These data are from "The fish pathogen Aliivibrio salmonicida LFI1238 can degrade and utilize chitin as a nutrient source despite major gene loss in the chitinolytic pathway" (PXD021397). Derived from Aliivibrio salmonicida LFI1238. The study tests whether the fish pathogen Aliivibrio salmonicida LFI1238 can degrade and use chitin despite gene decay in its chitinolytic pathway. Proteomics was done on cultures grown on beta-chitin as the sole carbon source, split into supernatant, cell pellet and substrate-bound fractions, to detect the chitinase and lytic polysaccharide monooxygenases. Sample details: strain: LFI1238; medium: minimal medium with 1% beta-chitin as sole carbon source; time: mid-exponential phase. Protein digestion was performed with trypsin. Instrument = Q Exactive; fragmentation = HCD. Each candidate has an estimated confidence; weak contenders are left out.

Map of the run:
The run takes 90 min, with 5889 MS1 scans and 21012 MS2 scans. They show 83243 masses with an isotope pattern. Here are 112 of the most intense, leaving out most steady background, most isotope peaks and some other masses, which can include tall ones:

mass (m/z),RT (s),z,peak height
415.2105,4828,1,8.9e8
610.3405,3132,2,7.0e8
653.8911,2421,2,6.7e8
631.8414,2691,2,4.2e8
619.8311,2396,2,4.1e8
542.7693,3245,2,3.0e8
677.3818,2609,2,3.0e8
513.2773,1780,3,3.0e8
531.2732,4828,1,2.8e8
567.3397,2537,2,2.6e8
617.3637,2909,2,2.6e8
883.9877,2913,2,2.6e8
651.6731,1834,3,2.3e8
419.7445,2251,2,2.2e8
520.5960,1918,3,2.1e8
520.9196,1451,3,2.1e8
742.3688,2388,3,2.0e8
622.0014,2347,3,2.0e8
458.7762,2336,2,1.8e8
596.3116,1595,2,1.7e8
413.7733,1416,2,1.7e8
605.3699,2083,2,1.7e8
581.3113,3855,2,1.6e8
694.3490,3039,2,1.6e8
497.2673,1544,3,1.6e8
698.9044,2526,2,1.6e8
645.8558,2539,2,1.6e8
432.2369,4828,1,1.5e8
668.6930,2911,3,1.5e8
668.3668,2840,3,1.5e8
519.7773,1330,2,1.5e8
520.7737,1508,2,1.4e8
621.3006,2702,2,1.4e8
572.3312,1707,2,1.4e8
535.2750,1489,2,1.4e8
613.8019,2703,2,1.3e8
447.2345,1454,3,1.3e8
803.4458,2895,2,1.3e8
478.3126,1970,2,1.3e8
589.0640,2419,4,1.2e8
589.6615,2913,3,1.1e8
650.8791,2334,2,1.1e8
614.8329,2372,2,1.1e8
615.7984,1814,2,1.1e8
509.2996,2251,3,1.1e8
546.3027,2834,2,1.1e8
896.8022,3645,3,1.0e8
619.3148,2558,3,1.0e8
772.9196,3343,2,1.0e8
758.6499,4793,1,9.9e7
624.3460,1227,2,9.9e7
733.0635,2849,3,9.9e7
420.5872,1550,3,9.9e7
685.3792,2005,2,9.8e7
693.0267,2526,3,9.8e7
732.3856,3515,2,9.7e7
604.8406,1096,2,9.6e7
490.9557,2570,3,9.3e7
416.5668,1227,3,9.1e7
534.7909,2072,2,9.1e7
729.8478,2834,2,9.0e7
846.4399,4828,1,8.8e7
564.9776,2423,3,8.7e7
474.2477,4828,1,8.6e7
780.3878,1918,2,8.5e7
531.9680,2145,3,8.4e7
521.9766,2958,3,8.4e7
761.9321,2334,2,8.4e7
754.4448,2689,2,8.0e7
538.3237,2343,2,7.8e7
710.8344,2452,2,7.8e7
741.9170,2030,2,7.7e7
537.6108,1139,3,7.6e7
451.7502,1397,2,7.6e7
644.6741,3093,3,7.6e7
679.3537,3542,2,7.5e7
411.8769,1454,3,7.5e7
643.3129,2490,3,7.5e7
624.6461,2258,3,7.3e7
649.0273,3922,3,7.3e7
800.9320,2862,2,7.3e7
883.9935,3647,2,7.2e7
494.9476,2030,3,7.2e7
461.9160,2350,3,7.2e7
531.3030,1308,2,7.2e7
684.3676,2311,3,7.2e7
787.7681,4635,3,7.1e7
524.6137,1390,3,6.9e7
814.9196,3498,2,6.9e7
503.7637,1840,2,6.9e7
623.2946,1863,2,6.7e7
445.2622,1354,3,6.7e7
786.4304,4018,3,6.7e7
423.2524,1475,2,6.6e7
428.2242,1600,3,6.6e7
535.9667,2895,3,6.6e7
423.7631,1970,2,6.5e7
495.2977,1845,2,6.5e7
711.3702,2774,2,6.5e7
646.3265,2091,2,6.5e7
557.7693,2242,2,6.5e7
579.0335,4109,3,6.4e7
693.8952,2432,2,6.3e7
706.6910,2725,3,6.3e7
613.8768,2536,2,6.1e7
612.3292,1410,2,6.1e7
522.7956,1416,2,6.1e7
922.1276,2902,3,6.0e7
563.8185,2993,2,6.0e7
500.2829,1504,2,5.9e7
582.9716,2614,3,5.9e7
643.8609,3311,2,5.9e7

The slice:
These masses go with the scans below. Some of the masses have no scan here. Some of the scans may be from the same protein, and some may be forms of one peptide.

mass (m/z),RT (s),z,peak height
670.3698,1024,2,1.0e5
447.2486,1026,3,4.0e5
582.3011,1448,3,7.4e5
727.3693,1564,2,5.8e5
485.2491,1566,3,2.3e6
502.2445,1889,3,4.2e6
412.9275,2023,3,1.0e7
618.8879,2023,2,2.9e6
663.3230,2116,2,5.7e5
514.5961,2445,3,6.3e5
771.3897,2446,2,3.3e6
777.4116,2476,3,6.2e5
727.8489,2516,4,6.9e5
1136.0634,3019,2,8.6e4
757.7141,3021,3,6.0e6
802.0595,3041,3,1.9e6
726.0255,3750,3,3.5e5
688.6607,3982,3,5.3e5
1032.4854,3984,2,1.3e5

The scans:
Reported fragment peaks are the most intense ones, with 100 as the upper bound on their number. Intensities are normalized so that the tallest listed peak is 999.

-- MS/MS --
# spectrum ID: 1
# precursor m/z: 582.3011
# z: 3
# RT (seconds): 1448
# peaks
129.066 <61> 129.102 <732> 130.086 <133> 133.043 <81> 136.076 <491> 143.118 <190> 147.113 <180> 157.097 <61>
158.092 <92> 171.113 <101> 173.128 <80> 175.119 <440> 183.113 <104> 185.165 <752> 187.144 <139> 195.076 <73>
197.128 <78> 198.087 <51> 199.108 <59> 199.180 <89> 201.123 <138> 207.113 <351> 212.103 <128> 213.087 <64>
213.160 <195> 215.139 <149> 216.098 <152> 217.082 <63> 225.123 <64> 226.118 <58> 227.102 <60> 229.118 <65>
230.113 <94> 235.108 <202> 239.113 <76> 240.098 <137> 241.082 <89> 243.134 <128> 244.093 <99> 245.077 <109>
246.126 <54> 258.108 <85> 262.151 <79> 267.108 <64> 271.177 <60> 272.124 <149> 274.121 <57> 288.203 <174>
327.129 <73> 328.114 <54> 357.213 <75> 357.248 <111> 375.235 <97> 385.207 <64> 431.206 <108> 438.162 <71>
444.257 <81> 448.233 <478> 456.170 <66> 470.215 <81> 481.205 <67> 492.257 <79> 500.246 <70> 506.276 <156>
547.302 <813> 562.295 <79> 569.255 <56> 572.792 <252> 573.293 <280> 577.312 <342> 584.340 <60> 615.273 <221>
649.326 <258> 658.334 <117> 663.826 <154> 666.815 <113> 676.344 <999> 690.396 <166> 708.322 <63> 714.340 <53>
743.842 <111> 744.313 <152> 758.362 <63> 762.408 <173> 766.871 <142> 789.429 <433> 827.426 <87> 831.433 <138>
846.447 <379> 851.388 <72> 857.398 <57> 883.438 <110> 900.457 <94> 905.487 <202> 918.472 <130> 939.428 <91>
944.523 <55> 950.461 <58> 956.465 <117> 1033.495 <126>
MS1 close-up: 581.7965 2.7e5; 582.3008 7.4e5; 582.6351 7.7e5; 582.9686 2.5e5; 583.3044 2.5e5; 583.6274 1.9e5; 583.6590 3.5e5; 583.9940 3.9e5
Top hit: LVKNEQDELEVC(cam)LR (high)
From: Nucleoid-associated protein VSAL_I1059 (VSAL_I1059, B6EIV0)
Fragment ions:
y5 676.344
y4 547.302
a2 185.165
y3 448.233
y1 175.119
y6 789.429
b2 213.160
y2 288.203
y12(2+) 766.871
y7 918.472
y8 1033.495
y5-H2O 658.334
b8 956.465
y3-NH3 431.206
y7-H2O 900.457
y1-NH3 158.092
b7 827.426
imm C(cam) 133.043
int. KNEQ 500.246
y12-NH3(2+) 758.362
b5 584.340
y2-NH3 271.177

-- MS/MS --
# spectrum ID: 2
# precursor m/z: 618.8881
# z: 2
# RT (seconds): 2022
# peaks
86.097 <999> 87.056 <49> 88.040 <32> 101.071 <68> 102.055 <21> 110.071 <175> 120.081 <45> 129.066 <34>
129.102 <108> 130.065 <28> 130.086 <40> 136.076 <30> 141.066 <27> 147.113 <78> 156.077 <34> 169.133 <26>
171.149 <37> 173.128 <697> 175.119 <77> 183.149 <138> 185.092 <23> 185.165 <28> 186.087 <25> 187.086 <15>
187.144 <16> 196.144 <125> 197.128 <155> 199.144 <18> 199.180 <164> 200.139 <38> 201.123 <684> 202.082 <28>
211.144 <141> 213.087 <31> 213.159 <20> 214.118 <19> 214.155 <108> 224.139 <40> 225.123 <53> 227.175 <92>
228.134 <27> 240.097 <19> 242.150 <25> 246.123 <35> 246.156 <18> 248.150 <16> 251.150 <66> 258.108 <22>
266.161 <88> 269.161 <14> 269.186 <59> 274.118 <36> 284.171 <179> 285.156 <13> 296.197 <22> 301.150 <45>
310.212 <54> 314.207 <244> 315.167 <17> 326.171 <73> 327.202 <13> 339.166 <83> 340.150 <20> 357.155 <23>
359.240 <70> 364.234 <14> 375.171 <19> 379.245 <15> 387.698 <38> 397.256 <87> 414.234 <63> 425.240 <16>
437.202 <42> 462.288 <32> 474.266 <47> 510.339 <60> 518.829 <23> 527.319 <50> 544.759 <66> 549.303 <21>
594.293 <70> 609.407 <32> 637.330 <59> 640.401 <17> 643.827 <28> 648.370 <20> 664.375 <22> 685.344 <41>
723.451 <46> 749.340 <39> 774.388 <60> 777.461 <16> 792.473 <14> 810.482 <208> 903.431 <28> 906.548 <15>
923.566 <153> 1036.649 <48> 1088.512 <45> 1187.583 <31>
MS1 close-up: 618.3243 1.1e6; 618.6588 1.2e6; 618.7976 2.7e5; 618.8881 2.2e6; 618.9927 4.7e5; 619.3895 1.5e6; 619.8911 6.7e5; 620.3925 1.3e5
Top hit: SLILSNVILHK (high)
From: Nucleoid-associated protein VSAL_I1059 (VSAL_I1059, B6EIV0)
Fragment ions:
imm L/I 86.097
a2 173.128
b2 201.123
b3 314.207
y7 810.482
y2 284.171
imm H 110.071
int. LI-CO 199.180
y8 923.566
y1-H2O 129.102
int. LI 227.175
y2-H2O 266.161
y3 397.256
y1 147.113
int. LH 251.150
int. LSNV 414.234
y4 510.339
imm N 87.056
y9 1036.649
y6 723.451
int. SNV 301.150
y1-NH3 130.086
y8(2+) 462.288
y5 609.407
int. SN 202.082
int. VI-CO 185.165
y9(2+) 518.829
b3-H2O 296.197
int. VI 213.159
int. NV 214.118
int. LSN 315.167
y8-NH3 906.548
y3-H2O 379.245
y7-H2O 792.473
int. ILH 364.234
int. NVI 327.202
Likely co-fragmented peptide: QLDPLVVGQEHYDIAR (3+), giving y1 175.119, b2 242.150, y2 246.156, y3 359.240, y4 474.266, y5 637.330, y6 774.388, y7 903.431, y9 1088.512, y10 1187.583

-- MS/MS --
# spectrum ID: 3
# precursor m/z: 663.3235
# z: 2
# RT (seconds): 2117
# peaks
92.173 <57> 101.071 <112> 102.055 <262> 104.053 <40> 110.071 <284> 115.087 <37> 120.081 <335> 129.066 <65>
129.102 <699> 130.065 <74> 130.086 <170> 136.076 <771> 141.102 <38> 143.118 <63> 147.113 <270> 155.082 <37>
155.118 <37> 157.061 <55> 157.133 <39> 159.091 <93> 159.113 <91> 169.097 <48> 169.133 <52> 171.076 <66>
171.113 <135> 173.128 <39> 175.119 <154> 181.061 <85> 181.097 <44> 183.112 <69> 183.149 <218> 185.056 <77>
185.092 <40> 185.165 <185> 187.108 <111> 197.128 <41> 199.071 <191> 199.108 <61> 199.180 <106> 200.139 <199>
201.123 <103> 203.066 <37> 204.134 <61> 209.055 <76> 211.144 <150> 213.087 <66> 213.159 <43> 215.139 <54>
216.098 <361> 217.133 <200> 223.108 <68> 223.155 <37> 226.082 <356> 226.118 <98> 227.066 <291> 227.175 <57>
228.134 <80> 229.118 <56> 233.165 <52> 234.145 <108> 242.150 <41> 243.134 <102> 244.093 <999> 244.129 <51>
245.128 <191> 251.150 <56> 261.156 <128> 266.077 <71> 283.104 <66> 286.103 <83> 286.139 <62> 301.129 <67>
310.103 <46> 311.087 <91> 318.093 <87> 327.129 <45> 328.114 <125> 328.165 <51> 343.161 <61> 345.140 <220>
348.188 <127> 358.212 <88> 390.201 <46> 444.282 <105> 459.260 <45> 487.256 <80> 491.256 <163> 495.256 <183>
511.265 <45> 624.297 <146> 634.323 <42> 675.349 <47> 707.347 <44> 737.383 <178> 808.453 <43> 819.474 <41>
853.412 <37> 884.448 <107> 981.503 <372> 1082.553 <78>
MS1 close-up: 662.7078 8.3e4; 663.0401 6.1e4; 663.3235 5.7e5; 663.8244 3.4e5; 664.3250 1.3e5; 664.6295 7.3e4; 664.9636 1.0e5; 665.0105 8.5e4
Top hit: NETPFLEFSNK (high)
From: Nucleoid-associated protein VSAL_I1059 (VSAL_I1059, B6EIV0)
Fragment ions:
b2 244.093
y1-H2O 129.102
y8 981.503
a2 216.098
b2-H2O 226.082
imm F 120.081
b2-NH3 227.066
y1 147.113
imm E 102.055
b3 345.140
y4 495.256
y6 737.383
y1-NH3 130.086
y8(2+) 491.256
y5 624.297
y2 261.156
y3 348.188
b3-NH3 328.114
y7 884.448
int. PFL 358.212
int. PFLE 487.256
y9 1082.553
y2-NH3 244.129
int. FLE 390.201
b3-H2O 327.129
int. TPFL 459.260
int. PFLEF 634.323

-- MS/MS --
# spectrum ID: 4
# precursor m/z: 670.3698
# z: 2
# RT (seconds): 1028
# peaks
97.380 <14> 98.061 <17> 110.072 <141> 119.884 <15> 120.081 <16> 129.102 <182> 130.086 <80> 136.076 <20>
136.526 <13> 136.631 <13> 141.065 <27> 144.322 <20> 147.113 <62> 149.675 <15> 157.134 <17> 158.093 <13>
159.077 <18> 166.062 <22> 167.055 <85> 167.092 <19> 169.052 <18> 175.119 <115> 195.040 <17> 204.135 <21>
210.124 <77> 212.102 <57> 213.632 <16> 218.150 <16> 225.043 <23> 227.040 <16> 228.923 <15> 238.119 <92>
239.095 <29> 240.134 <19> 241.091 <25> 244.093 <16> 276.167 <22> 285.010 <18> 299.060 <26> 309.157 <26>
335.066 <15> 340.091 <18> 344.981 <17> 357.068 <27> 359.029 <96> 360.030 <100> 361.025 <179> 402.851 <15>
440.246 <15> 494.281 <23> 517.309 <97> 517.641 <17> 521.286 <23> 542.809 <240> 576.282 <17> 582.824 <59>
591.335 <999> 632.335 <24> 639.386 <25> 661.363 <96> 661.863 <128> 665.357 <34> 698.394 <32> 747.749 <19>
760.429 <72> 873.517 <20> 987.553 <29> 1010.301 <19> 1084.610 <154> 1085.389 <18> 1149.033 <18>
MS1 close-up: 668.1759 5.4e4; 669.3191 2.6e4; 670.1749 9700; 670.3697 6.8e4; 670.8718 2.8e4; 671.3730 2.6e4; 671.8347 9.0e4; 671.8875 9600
Top hit: GTPPNLKDQLTR (high)
From: Nucleoid-associated protein VSAL_I1059 (VSAL_I1059, B6EIV0)
Fragment ions:
y10(2+) 591.335
y9(2+) 542.809
y9 1084.610
precursor-H2O(2+)+i 661.863
y1 175.119
y4 517.309
precursor-H2O(2+) 661.363
b3-H2O 238.119
y6 760.429
y10-NH3(2+) 582.824
int. PN 212.102
int. PPNLKD 665.357
y8 987.553
b2-H2O 141.065
int. PPN 309.157
y5 632.335
y8(2+) 494.281
y2 276.167
y7 873.517
b2 159.077
int. DQ 244.093
y1-NH3 158.093

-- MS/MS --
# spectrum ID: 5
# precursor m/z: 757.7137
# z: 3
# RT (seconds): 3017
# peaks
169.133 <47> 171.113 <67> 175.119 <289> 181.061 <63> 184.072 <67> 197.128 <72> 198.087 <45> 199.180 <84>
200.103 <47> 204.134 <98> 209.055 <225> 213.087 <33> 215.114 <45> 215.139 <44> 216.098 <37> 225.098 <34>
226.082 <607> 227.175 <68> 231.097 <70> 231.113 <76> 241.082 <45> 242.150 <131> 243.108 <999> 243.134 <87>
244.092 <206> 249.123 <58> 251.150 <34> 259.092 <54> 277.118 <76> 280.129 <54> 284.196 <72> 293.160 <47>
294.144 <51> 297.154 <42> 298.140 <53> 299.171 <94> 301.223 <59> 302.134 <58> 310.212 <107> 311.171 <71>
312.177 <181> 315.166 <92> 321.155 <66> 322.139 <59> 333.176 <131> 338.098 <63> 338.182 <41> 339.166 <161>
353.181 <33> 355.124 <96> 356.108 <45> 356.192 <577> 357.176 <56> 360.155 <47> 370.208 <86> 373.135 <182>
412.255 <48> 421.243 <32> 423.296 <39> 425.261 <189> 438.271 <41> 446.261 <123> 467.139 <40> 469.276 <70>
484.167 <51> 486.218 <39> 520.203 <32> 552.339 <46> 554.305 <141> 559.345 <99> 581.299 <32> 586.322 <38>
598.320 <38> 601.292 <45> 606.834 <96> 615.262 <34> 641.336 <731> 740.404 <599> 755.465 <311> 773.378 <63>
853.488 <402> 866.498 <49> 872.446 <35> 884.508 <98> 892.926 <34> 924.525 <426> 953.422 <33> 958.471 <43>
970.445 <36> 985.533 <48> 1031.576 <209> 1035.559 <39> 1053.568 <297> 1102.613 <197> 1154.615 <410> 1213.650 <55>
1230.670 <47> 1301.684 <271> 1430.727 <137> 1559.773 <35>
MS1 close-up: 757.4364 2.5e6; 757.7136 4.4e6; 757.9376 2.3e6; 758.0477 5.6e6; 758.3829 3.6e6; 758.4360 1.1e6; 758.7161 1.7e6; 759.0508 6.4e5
Top hit: NQLLENEEFTEALVSELHR (high)
From: Nucleoid-associated protein VSAL_I1059 (VSAL_I1059, B6EIV0)
Fragment ions:
b2 243.108
y5 641.336
b2-NH3 226.082
y6 740.404
b3 356.192
y8 924.525
y10 1154.615
y7 853.488
y9 1053.568
y1 175.119
y11 1301.684
int. EN 244.092
y3 425.261
int. ENE 373.135
y2 312.177
b3-NH3 339.166
y4 554.305
y12 1430.727
int. QL 242.150
int. ENE-H2O 355.124
int. LE 243.134
int. LL-CO 199.180
int. FT-H2O 231.113
int. EF 277.118
b4 469.276
int. TE 231.097
int. LL 227.175
int. TEA 302.134
int. FT 249.123
int. LEN 357.176
int. EE 259.092
int. EE-H2O 241.082
a2 215.114
int. LE-CO 215.139
y16(2+) 958.471
b3-H2O 338.182
y9-H2O 1035.559
int. LENE 486.218
b5 598.320
int. EN-CO 216.098
b8 970.445
y13 1559.773
b2-H2O 225.098
int. LH 251.150
y15-H2O(2+) 892.926
int. TE-H2O 213.087
b8-NH3 953.422
int. NEEF 520.203
Likely co-fragmented peptide: LGIQAFEPVLIEGK (2+), giving b2 171.113, y2 204.134, b3 284.196, y3 333.176, b4 412.255, y4 446.261, y5 559.345, y7 755.465, y8 884.508, y9 1031.576, y10 1102.613, y11 1230.670

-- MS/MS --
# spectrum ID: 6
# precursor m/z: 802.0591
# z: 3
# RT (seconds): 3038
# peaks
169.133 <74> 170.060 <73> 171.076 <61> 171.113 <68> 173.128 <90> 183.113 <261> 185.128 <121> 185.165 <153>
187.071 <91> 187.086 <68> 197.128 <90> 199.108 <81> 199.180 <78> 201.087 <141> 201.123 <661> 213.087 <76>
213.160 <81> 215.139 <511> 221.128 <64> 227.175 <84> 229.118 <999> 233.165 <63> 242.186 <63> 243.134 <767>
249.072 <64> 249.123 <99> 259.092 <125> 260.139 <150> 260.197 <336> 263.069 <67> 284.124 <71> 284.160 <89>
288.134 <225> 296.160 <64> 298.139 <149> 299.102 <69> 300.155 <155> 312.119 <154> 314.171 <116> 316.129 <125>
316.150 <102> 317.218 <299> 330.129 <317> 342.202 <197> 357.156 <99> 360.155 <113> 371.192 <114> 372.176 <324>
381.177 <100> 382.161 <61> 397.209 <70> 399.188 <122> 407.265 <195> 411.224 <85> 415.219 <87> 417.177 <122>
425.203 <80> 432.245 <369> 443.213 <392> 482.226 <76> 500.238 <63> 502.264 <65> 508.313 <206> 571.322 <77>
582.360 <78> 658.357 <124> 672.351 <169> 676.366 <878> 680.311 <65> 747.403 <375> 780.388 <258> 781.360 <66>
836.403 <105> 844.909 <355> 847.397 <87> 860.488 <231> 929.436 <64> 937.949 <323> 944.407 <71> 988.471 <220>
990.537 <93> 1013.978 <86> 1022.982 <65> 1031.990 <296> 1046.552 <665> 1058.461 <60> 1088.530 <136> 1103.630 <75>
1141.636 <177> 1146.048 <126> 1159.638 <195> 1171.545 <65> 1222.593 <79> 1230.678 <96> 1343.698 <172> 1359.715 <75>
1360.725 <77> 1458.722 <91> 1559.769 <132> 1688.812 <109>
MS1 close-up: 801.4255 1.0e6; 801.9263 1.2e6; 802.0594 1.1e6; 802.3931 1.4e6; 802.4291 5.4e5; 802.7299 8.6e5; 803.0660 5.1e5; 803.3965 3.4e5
Top hit: IDLSTWETDSDSNRYLTFIK (high)
From: Nucleoid-associated protein VSAL_I1059 (VSAL_I1059, B6EIV0)
Fragment ions:
b2 229.118
a2 201.123
y14(2+) 844.909
y2 260.197
y15(2+) 937.949
y17(2+) 1031.990
y13(2+) 780.388
y16(2+) 988.471
y4 508.313
b3 342.202
y3 407.265
y9 1141.636
y11 1343.698
y11(2+) 672.351
int. DLS-H2O 298.139
y18(2+) 1088.530
y13 1559.769
y19(2+) 1146.048
int. TWE 417.177
y14 1688.812
y14-NH3(2+) 836.403
int. DLS 316.150
y12 1458.722
b4-H2O 411.224
y9(2+) 571.322
y17-H2O(2+) 1022.982
y15-NH3(2+) 929.436
y2-H2O 242.186

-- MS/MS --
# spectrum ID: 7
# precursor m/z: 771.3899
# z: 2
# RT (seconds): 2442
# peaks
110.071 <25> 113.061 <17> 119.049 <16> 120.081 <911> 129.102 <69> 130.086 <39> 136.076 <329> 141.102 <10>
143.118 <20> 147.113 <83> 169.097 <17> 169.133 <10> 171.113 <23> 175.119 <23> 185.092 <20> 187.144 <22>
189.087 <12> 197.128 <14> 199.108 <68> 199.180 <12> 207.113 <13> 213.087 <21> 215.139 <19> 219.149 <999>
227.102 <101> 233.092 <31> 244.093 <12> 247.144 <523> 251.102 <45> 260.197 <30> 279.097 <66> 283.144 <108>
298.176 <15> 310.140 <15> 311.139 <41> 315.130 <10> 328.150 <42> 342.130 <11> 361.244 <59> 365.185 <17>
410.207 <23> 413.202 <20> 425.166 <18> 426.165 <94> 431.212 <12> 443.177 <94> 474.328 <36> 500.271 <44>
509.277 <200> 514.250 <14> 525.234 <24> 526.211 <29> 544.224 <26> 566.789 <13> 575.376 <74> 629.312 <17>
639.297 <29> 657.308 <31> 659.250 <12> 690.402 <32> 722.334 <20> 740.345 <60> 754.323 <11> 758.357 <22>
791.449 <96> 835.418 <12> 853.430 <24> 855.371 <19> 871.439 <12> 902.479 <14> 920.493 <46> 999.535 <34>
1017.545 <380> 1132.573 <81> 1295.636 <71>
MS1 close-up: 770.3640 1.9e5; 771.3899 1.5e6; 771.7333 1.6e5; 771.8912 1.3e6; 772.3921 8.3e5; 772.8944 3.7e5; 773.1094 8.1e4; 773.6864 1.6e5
Top hit: VFYDPETDTLTIK (high)
From: Nucleoid-associated protein VSAL_I1059 (VSAL_I1059, B6EIV0)
Fragment ions:
a2 219.149
imm F 120.081
b2 247.144
y9 1017.545
imm Y 136.076
y9(2+) 509.277
int. FY-CO 283.144
int. PE 227.102
y7 791.449
int. FYD 426.165
int. DPET 443.177
y1 147.113
y10 1132.573
y5 575.376
y11 1295.636
y1-H2O 129.102
int. PE-CO 199.108
int. YD 279.097
y3 361.244
y8 920.493
int. YD-CO 251.102
y9-H2O(2+) 500.271
int. PET 328.150
int. FY 311.139
y1-NH3 130.086
y4 474.328
y9-H2O 999.535
y6 690.402
int. PETDTL 657.308
y2 260.197
int. PETDT 544.224
b4 525.234
b3 410.207
int. TL-CO 187.144
int. DP 213.087
int. DP-CO 185.092
int. TL 215.139
int. PET-H2O 310.140
int. TL-H2O 197.128
y8-H2O 902.479
y10(2+) 566.789
int. TDTL 431.212
int. DPE 342.130

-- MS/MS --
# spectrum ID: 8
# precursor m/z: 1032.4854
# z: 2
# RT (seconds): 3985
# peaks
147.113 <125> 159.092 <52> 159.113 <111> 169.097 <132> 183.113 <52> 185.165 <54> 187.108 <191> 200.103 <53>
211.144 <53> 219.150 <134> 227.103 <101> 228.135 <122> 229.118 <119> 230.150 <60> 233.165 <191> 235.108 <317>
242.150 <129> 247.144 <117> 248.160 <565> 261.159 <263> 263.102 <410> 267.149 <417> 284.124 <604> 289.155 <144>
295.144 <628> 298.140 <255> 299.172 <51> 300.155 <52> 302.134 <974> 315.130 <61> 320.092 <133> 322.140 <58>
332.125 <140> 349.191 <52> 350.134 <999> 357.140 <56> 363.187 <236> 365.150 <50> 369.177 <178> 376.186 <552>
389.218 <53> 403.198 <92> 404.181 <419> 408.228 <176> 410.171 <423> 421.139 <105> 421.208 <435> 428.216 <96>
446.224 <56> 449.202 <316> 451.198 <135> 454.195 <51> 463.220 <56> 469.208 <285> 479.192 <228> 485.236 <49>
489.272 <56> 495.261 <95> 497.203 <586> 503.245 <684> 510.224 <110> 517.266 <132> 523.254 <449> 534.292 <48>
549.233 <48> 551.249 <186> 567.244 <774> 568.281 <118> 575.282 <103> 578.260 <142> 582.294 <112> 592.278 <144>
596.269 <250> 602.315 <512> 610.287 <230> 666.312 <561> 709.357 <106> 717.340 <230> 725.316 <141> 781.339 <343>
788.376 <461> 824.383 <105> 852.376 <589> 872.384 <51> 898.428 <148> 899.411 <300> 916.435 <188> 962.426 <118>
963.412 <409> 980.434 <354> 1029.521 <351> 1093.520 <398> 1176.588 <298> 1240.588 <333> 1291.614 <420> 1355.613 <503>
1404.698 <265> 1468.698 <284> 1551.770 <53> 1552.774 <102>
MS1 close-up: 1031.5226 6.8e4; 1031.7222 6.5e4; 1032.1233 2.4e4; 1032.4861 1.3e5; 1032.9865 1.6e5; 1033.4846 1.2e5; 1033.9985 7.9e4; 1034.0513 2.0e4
Top hit: VSDFFLDFLQADVGM(ox)DTK (high)
From: Nucleoid-associated protein VSAL_I1059 (VSAL_I1059, B6EIV0)
Fragment ions:
int. SDF 350.134
b3 302.134
y5 567.244
y5-CH4SO 503.245
b3-H2O 284.124
y8 852.376
int. SDFF 497.203
y2 248.160
y6 666.312
int. FLD 376.186
y6-CH4SO 602.315
y12 1355.613
y8-CH4SO 788.376
int. DFFL 523.254
a4 421.208
int. DFF 410.171
y12-CH4SO 1291.614
y9-NH3 963.412
y10 1093.520
y9 980.434
y10-CH4SO 1029.521
y7 781.339
y11 1240.588
b4 449.202
y11-CH4SO 1176.588
y13 1468.698
y13-CH4SO 1404.698
b5 596.269
y3 363.187
y7-CH4SO 717.340
b2 187.108
y9-CH4SO 916.435
int. FFL 408.228
b5-H2O 578.260
int. SDF-H2O 332.125
int. GM(ox)D 320.092
b2-H2O 169.097
y1 147.113
y9-H2O 962.426
a2 159.113
y4 510.224
b6 709.357
int. GM(ox)DT 421.139
b7 824.383
int. LQAD 428.216
int. QAD 315.130
y2-H2O 230.150
y4-CH4SO 446.224
int. LDFL 489.272
int. FLQ 389.218
y14-CH4SO 1551.770
y5-H2O 549.233

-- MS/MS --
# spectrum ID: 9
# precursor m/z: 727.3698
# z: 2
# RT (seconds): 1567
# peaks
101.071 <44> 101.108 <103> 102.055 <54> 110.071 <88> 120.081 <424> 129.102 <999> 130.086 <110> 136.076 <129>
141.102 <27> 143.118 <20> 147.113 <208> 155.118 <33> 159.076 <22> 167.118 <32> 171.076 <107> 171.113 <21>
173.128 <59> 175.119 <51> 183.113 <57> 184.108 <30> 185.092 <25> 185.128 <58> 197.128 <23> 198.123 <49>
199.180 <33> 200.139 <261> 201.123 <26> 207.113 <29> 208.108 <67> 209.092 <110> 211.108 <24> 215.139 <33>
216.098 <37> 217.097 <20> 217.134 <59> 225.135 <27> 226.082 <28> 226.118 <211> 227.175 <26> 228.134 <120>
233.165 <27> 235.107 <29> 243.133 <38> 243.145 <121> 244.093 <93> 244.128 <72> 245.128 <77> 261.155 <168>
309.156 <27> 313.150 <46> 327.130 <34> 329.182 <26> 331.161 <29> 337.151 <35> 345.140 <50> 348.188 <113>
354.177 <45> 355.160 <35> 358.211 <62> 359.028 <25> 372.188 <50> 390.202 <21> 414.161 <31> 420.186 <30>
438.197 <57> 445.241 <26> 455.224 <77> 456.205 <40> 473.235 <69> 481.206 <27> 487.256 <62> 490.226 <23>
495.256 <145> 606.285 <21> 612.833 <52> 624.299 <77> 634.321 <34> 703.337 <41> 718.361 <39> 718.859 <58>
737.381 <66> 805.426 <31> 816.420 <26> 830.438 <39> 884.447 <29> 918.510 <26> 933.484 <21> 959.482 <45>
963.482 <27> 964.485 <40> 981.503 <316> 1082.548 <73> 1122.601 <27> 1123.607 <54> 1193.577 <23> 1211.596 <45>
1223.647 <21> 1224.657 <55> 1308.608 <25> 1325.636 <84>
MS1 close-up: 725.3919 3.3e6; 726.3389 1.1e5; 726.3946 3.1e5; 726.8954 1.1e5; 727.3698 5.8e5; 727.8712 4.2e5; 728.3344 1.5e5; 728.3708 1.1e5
Against scan 3, the neutral mass is about 128.09 Da heavier. Recurring here: scan 3's y2, y3, y4, y5, y6, y7, y8 and y9. Moved by the same mass: scan 3's b2 to 372.188 (b3 here), b3 to 473.235 (b4 here).
Top hit: KNETPFLEFSNK (high)
From: Nucleoid-associated protein VSAL_I1059 (VSAL_I1059, B6EIV0)
Fragment ions:
y1-H2O 129.102
imm F 120.081
y8 981.503
b2-NH3 226.118
y1 147.113
y2 261.155
y4 495.256
b2 243.145
y3 348.188
y1-NH3 130.086
a1 101.108
int. NE 244.093
y11 1325.636
b4-H2O 455.224
y5 624.299
int. PF 245.128
y9 1082.548
y2-NH3 244.128
b4 473.235
y6 737.381
int. PFLE 487.256
int. PFL 358.211
int. PF-CO 217.134
precursor-NH3(2+) 718.859
imm E 102.055
int. NET 345.140
b3 372.188
y10 1211.596
b3-H2O 354.177
b8 959.482
y8-NH3 964.485
b4-NH3 456.205
b7 830.438
precursor-H2O(2+) 718.361
int. LE 243.133
int. NE-CO 216.098
b3-NH3 355.160
int. NET-H2O 327.130
int. PFLEF 634.321
int. LE-CO 215.139
y3-NH3 331.161
int. FS-CO 207.113
y7 884.447
int. FS 235.107
int. NE-H2O 226.082
b2-H2O 225.135
a4 445.241
y11-NH3 1308.608
b10 1193.577
int. FLE 390.202
y5-H2O 606.285
int. FS-H2O 217.097
Likely co-fragmented peptide: TM(ox)EPHSASSQFFINVNDNK (3+), giving y4 490.226, y6 703.337, y7 816.420, y8 963.482

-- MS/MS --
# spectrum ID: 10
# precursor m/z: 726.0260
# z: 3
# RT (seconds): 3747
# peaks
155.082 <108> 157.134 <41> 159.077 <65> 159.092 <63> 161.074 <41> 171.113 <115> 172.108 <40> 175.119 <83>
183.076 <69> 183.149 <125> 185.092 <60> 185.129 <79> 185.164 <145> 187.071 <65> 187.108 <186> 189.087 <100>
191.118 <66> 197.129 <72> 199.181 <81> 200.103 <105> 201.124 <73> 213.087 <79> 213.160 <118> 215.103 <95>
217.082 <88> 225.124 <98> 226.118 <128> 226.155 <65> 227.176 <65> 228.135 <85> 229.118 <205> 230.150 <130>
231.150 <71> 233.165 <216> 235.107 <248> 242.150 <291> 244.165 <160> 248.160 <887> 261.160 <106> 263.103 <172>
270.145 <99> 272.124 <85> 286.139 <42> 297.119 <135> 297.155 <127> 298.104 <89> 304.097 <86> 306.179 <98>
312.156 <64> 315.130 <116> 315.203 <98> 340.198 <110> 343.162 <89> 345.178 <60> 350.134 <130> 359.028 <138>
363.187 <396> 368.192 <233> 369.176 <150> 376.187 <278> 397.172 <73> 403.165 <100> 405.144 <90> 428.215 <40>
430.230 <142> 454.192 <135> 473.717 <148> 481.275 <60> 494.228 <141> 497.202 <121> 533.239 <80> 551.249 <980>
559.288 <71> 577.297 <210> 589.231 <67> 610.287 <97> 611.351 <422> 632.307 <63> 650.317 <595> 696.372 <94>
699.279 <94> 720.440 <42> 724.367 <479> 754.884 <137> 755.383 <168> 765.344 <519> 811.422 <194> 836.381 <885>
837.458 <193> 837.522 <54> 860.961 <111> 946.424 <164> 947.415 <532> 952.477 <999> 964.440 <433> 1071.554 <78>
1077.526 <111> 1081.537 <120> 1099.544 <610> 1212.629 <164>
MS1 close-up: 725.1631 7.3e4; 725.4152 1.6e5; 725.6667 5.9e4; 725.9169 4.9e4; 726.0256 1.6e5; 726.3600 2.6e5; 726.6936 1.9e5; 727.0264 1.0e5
Top hit: KVSDFFLDFLQADVGMDTK (high)
From: Nucleoid-associated protein VSAL_I1059 (VSAL_I1059, B6EIV0)
Fragment ions:
b8 952.477
y5 551.249
y2 248.160
y8 836.381
b9 1099.544
y6 650.317
y9-NH3 947.415
y7 765.344
b6 724.367
y9 964.440
y3 363.187
int. LQ 242.150
int. FLD 376.187
int. DF-CO 235.107
int. FL-CO 233.165
b5 577.297
int. LD 229.118
b7 837.458
int. VS 187.108
int. DF 263.103
y9-H2O 946.424
b10 1212.629
y9-H2O(2+) 473.717
b4 430.230
y4 494.228
y2-H2O 230.150
int. SDF 350.134
int. SDFF 497.202
b9-H2O 1081.537
int. QAD 315.130
y10 1077.526
int. FL 261.160
int. QA 200.103
int. DT-CO 189.087
int. DVGM 403.165
b3 315.203
int. DV 215.103
a6 696.372
int. GMDT 405.144
int. ADVG 343.162
int. DT 217.082
int. GMD 304.097
int. DVG 272.124
y5-H2O 533.239
a9 1071.554
int. LD-CO 201.124
b5-H2O 559.288
int. AD 187.071
int. AD-CO 159.077
y6-H2O 632.307
y3-H2O 345.178
int. ADV 286.139
int. QA-CO 172.108
int. LQAD 428.215

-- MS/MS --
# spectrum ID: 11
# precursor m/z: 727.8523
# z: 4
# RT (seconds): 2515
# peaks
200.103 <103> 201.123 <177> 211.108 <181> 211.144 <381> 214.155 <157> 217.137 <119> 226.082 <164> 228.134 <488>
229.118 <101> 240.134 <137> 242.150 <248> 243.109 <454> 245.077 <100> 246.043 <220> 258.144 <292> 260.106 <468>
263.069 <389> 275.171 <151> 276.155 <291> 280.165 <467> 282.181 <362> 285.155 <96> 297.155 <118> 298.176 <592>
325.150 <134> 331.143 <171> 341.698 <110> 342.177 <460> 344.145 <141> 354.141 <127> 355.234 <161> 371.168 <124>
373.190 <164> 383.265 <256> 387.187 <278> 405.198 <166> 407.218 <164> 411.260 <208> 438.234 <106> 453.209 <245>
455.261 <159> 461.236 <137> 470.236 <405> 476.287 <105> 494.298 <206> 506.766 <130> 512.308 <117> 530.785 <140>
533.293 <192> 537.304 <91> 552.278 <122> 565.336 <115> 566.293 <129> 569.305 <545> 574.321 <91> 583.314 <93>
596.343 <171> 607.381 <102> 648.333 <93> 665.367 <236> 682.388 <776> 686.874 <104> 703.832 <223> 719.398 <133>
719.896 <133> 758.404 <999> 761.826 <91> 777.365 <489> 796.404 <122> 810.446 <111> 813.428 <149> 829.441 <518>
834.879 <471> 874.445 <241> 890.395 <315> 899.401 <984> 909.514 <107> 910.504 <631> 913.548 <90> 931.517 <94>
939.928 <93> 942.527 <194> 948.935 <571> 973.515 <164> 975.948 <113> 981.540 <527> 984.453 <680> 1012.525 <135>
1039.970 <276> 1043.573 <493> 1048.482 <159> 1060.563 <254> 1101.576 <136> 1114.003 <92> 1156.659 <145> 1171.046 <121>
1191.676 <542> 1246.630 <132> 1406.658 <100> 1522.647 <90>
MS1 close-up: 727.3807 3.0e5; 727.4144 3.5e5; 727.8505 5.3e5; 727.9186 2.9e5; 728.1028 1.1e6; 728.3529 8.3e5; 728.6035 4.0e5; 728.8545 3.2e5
Top hit: VQNQVLMQAVEDFC(cam)ADERLEKEEK (high)
From: Nucleoid-associated protein VSAL_I1059 (VSAL_I1059, B6EIV0)
Fragment ions:
y14(2+) 899.401
b6 682.388
y16(2+) 984.453
y15(2+) 948.935
b5 569.305
y12(2+) 777.365
b2 228.134
y13(2+) 834.879
int. MQ 260.106
b3 342.177
int. QN 243.109
b4 470.236
y14-H2O(2+) 890.395
y2-H2O 258.144
y2 276.155
y3-H2O 387.187
y17-NH3(2+) 1039.970
y8 1060.563
b4-NH3 453.209
b6-NH3 665.367
y11(2+) 703.832
y4 533.293
b2-NH3 211.108
int. VE-CO 201.123
int. MQA 331.143
y3 405.198
int. LMQ 373.190
int. NQVL 455.261
y17(2+) 1048.482
b7 813.428
int. VED 344.145
y8(2+) 530.785
b9 1012.525
b3-NH3 325.150
y10 1246.630
int. QNQ 371.168
b5-NH3 552.278
b7-NH3 796.404
y16-NH3(2+) 975.948
int. QA 200.103
int. VE 229.118
y11 1406.658
int. ED 245.077
y7 931.517
y15-H2O(2+) 939.928
y18(2+) 1114.003

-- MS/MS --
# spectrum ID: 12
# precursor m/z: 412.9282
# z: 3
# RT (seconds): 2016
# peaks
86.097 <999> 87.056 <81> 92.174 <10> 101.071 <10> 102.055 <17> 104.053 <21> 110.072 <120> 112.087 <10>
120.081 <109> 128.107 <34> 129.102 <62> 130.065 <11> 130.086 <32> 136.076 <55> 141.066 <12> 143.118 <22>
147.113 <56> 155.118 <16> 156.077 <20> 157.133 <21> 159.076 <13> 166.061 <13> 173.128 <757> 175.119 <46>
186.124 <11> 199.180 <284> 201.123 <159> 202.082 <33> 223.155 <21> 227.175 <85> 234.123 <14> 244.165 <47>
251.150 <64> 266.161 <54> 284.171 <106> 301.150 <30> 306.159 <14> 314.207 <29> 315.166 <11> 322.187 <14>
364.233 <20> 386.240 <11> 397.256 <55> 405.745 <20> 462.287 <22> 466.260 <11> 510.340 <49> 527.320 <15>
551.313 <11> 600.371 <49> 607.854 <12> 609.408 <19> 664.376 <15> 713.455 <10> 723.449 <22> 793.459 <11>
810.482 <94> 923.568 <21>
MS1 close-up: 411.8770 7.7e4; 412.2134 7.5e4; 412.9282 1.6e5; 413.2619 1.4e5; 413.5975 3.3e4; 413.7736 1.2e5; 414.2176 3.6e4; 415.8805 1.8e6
The same neutral mass as scan 2, at another charge and at about the same time. The peaks in common include that scan's y2, y3, y4, y5, y6, y7, y8 and y8(2+).
Top hit: SLILSNVILHK (high)
From: Nucleoid-associated protein VSAL_I1059 (VSAL_I1059, B6EIV0)
Fragment ions:
imm L/I 86.097
a2 173.128
int. LI-CO 199.180
b2 201.123
imm H 110.072
y2 284.171
y7 810.482
int. LI 227.175
imm N 87.056
int. LH 251.150
y1-H2O 129.102
y1 147.113
y3 397.256
y2-H2O 266.161
y4 510.340
int. SN 202.082
y1-NH3 130.086
int. SNV 301.150
b3 314.207
y6 723.449
y8(2+) 462.287
int. LH-CO 223.155
y8 923.568
int. ILH 364.233
y7(2+) 405.745
y5 609.408
int. LSN 315.166
y7-NH3 793.459

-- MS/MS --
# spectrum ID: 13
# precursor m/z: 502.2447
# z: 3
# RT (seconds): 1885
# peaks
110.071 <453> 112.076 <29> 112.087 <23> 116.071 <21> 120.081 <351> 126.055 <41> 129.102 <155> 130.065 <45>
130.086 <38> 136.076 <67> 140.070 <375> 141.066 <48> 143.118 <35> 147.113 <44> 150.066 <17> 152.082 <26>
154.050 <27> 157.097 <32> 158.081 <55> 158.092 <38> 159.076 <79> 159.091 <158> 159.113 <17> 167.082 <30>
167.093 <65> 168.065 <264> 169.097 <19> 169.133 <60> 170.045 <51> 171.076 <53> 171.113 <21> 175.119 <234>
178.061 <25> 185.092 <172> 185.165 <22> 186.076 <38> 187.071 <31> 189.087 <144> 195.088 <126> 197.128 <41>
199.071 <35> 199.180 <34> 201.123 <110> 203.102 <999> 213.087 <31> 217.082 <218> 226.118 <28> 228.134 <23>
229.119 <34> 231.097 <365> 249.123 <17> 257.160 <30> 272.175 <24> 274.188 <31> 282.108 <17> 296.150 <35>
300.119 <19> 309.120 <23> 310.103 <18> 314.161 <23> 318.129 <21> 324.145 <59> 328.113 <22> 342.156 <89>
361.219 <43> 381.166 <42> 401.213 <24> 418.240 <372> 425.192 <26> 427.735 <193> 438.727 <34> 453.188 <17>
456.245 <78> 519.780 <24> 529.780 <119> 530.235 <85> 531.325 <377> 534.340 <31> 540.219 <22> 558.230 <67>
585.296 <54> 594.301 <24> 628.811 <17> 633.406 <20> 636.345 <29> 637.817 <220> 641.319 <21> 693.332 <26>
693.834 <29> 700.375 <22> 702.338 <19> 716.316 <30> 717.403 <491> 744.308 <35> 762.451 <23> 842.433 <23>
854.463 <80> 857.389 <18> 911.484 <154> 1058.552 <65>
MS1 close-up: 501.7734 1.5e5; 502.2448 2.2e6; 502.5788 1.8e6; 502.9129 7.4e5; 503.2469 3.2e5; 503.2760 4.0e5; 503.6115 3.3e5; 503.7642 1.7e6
Top hit: TESEFGHWLGSVR (high)
From: Nucleoid-associated protein VSAL_I1059 (VSAL_I1059, B6EIV0)
Fragment ions:
a2 203.102
y6 717.403
imm H 110.071
y5 531.325
y4 418.240
b2 231.097
imm F 120.081
y1 175.119
y11(2+) 637.817
int. ES 217.082
y7(2+) 427.735
imm W 159.091
y8 911.484
int. ES-CO 189.087
int. GH 195.088
y9(2+) 529.780
int. FGH 342.156
y7 854.463
y8(2+) 456.245
int. GH-CO 167.093
y9 1058.552
int. HW 324.145
y10-H2O(2+) 585.296
y3 361.219
int. GHW 381.166
y1-NH3 158.092
int. HW-CO 296.150
int. ES-H2O 199.071
int. LG-CO 143.118
y2 274.188
b2-H2O 213.087
y2-NH3 257.160
y12-H2O(2+)+i 693.834
y12-H2O(2+) 693.332
y4-NH3 401.213
y10(2+) 594.301
imm R-NH3 112.087
y6-NH3 700.375
int. LG 171.113
b3 318.129
b3-H2O 300.119
y12(2+) 702.338
y11-H2O(2+) 628.811

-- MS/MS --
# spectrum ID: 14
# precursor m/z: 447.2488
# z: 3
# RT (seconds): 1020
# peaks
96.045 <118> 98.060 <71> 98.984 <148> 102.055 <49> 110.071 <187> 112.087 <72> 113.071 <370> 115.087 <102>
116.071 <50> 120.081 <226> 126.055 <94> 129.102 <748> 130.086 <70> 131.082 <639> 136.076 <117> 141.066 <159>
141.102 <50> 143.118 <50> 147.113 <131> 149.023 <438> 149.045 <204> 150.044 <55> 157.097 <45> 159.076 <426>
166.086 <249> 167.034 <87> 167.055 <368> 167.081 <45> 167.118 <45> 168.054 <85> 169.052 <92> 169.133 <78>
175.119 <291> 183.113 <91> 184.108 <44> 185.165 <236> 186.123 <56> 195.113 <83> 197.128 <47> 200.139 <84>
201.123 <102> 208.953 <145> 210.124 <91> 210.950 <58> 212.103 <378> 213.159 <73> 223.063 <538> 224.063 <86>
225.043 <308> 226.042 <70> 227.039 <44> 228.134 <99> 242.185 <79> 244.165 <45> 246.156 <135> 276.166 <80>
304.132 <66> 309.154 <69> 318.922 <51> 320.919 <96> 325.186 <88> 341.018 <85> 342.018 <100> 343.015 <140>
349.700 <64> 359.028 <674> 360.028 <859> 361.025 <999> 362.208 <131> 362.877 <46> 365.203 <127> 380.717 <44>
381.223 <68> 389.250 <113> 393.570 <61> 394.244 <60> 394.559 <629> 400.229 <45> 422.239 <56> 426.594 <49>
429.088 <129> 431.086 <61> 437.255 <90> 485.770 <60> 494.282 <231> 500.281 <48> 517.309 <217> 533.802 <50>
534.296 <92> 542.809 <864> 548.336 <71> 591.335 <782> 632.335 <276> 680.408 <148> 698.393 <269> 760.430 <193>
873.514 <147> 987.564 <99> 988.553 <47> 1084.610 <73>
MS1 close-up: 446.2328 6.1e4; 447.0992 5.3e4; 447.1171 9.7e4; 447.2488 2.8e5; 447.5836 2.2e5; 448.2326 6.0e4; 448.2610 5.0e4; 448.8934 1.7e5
Same neutral mass as scan 4, at another charge and at about the same time. The peaks in common include that scan's y5, y6, y7, y8, y8(2+), y9, y9(2+) and y10(2+).
Top hit: GTPPNLKDQLTR (high)
From: Nucleoid-associated protein VSAL_I1059 (VSAL_I1059, B6EIV0)
Fragment ions:
y9(2+) 542.809
y10(2+) 591.335
a2 131.082
y10(3+) 394.559
b2 159.076
y1 175.119
y5 632.335
y8(2+) 494.282
y4 517.309
y6 760.430
b2-H2O 141.066
y7 873.514
y9(3+) 362.208
y3 389.250
a3 228.134
y8 987.564
y9-NH3(2+) 534.296
int. PNL 325.186
y2 276.166
y9 1084.610
imm R-NH3 112.087
int. PPN 309.154
y8-NH3(2+) 485.770
y3-H2O(2+) 186.123
int. PPNL 422.239
y9-H2O(2+) 533.802
y4-NH3 500.281
y6(2+) 380.717

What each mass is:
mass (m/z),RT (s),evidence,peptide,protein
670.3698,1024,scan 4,GTPPNLKDQLTR,VSAL_I1059
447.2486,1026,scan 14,GTPPNLKDQLTR,VSAL_I1059
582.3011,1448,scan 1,LVKNEQDELEVC(cam)LR,VSAL_I1059
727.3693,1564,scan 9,KNETPFLEFSNK,VSAL_I1059
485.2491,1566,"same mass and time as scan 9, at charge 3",KNETPFLEFSNK,VSAL_I1059
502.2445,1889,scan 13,TESEFGHWLGSVR,VSAL_I1059
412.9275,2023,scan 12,SLILSNVILHK,VSAL_I1059
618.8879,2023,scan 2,SLILSNVILHK,VSAL_I1059
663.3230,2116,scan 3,NETPFLEFSNK,VSAL_I1059
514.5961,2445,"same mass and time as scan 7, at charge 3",VFYDPETDTLTIK,VSAL_I1059
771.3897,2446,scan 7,VFYDPETDTLTIK,VSAL_I1059
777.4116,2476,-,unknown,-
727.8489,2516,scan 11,VQNQVLMQAVEDFC(cam)ADERLEKEEK,VSAL_I1059
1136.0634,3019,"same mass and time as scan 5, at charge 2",NQLLENEEFTEALVSELHR,VSAL_I1059
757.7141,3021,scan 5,NQLLENEEFTEALVSELHR,VSAL_I1059
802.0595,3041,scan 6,IDLSTWETDSDSNRYLTFIK,VSAL_I1059
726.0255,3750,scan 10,KVSDFFLDFLQADVGMDTK,VSAL_I1059
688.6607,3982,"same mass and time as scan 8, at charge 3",VSDFFLDFLQADVGM(ox)DTK,VSAL_I1059
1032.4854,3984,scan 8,VSDFFLDFLQADVGM(ox)DTK,VSAL_I1059

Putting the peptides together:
- Scans 1, 2, 3, 4, 5, 6, 7, 8, 9, 10, 11, 12, 13 and 14: 12 peptides of Nucleoid-associated protein VSAL_I1059 (VSAL_I1059, B6EIV0). These scans cover residues 2-45, 60-84, 153-172, 178-220 and 307-331 of its 338 residues.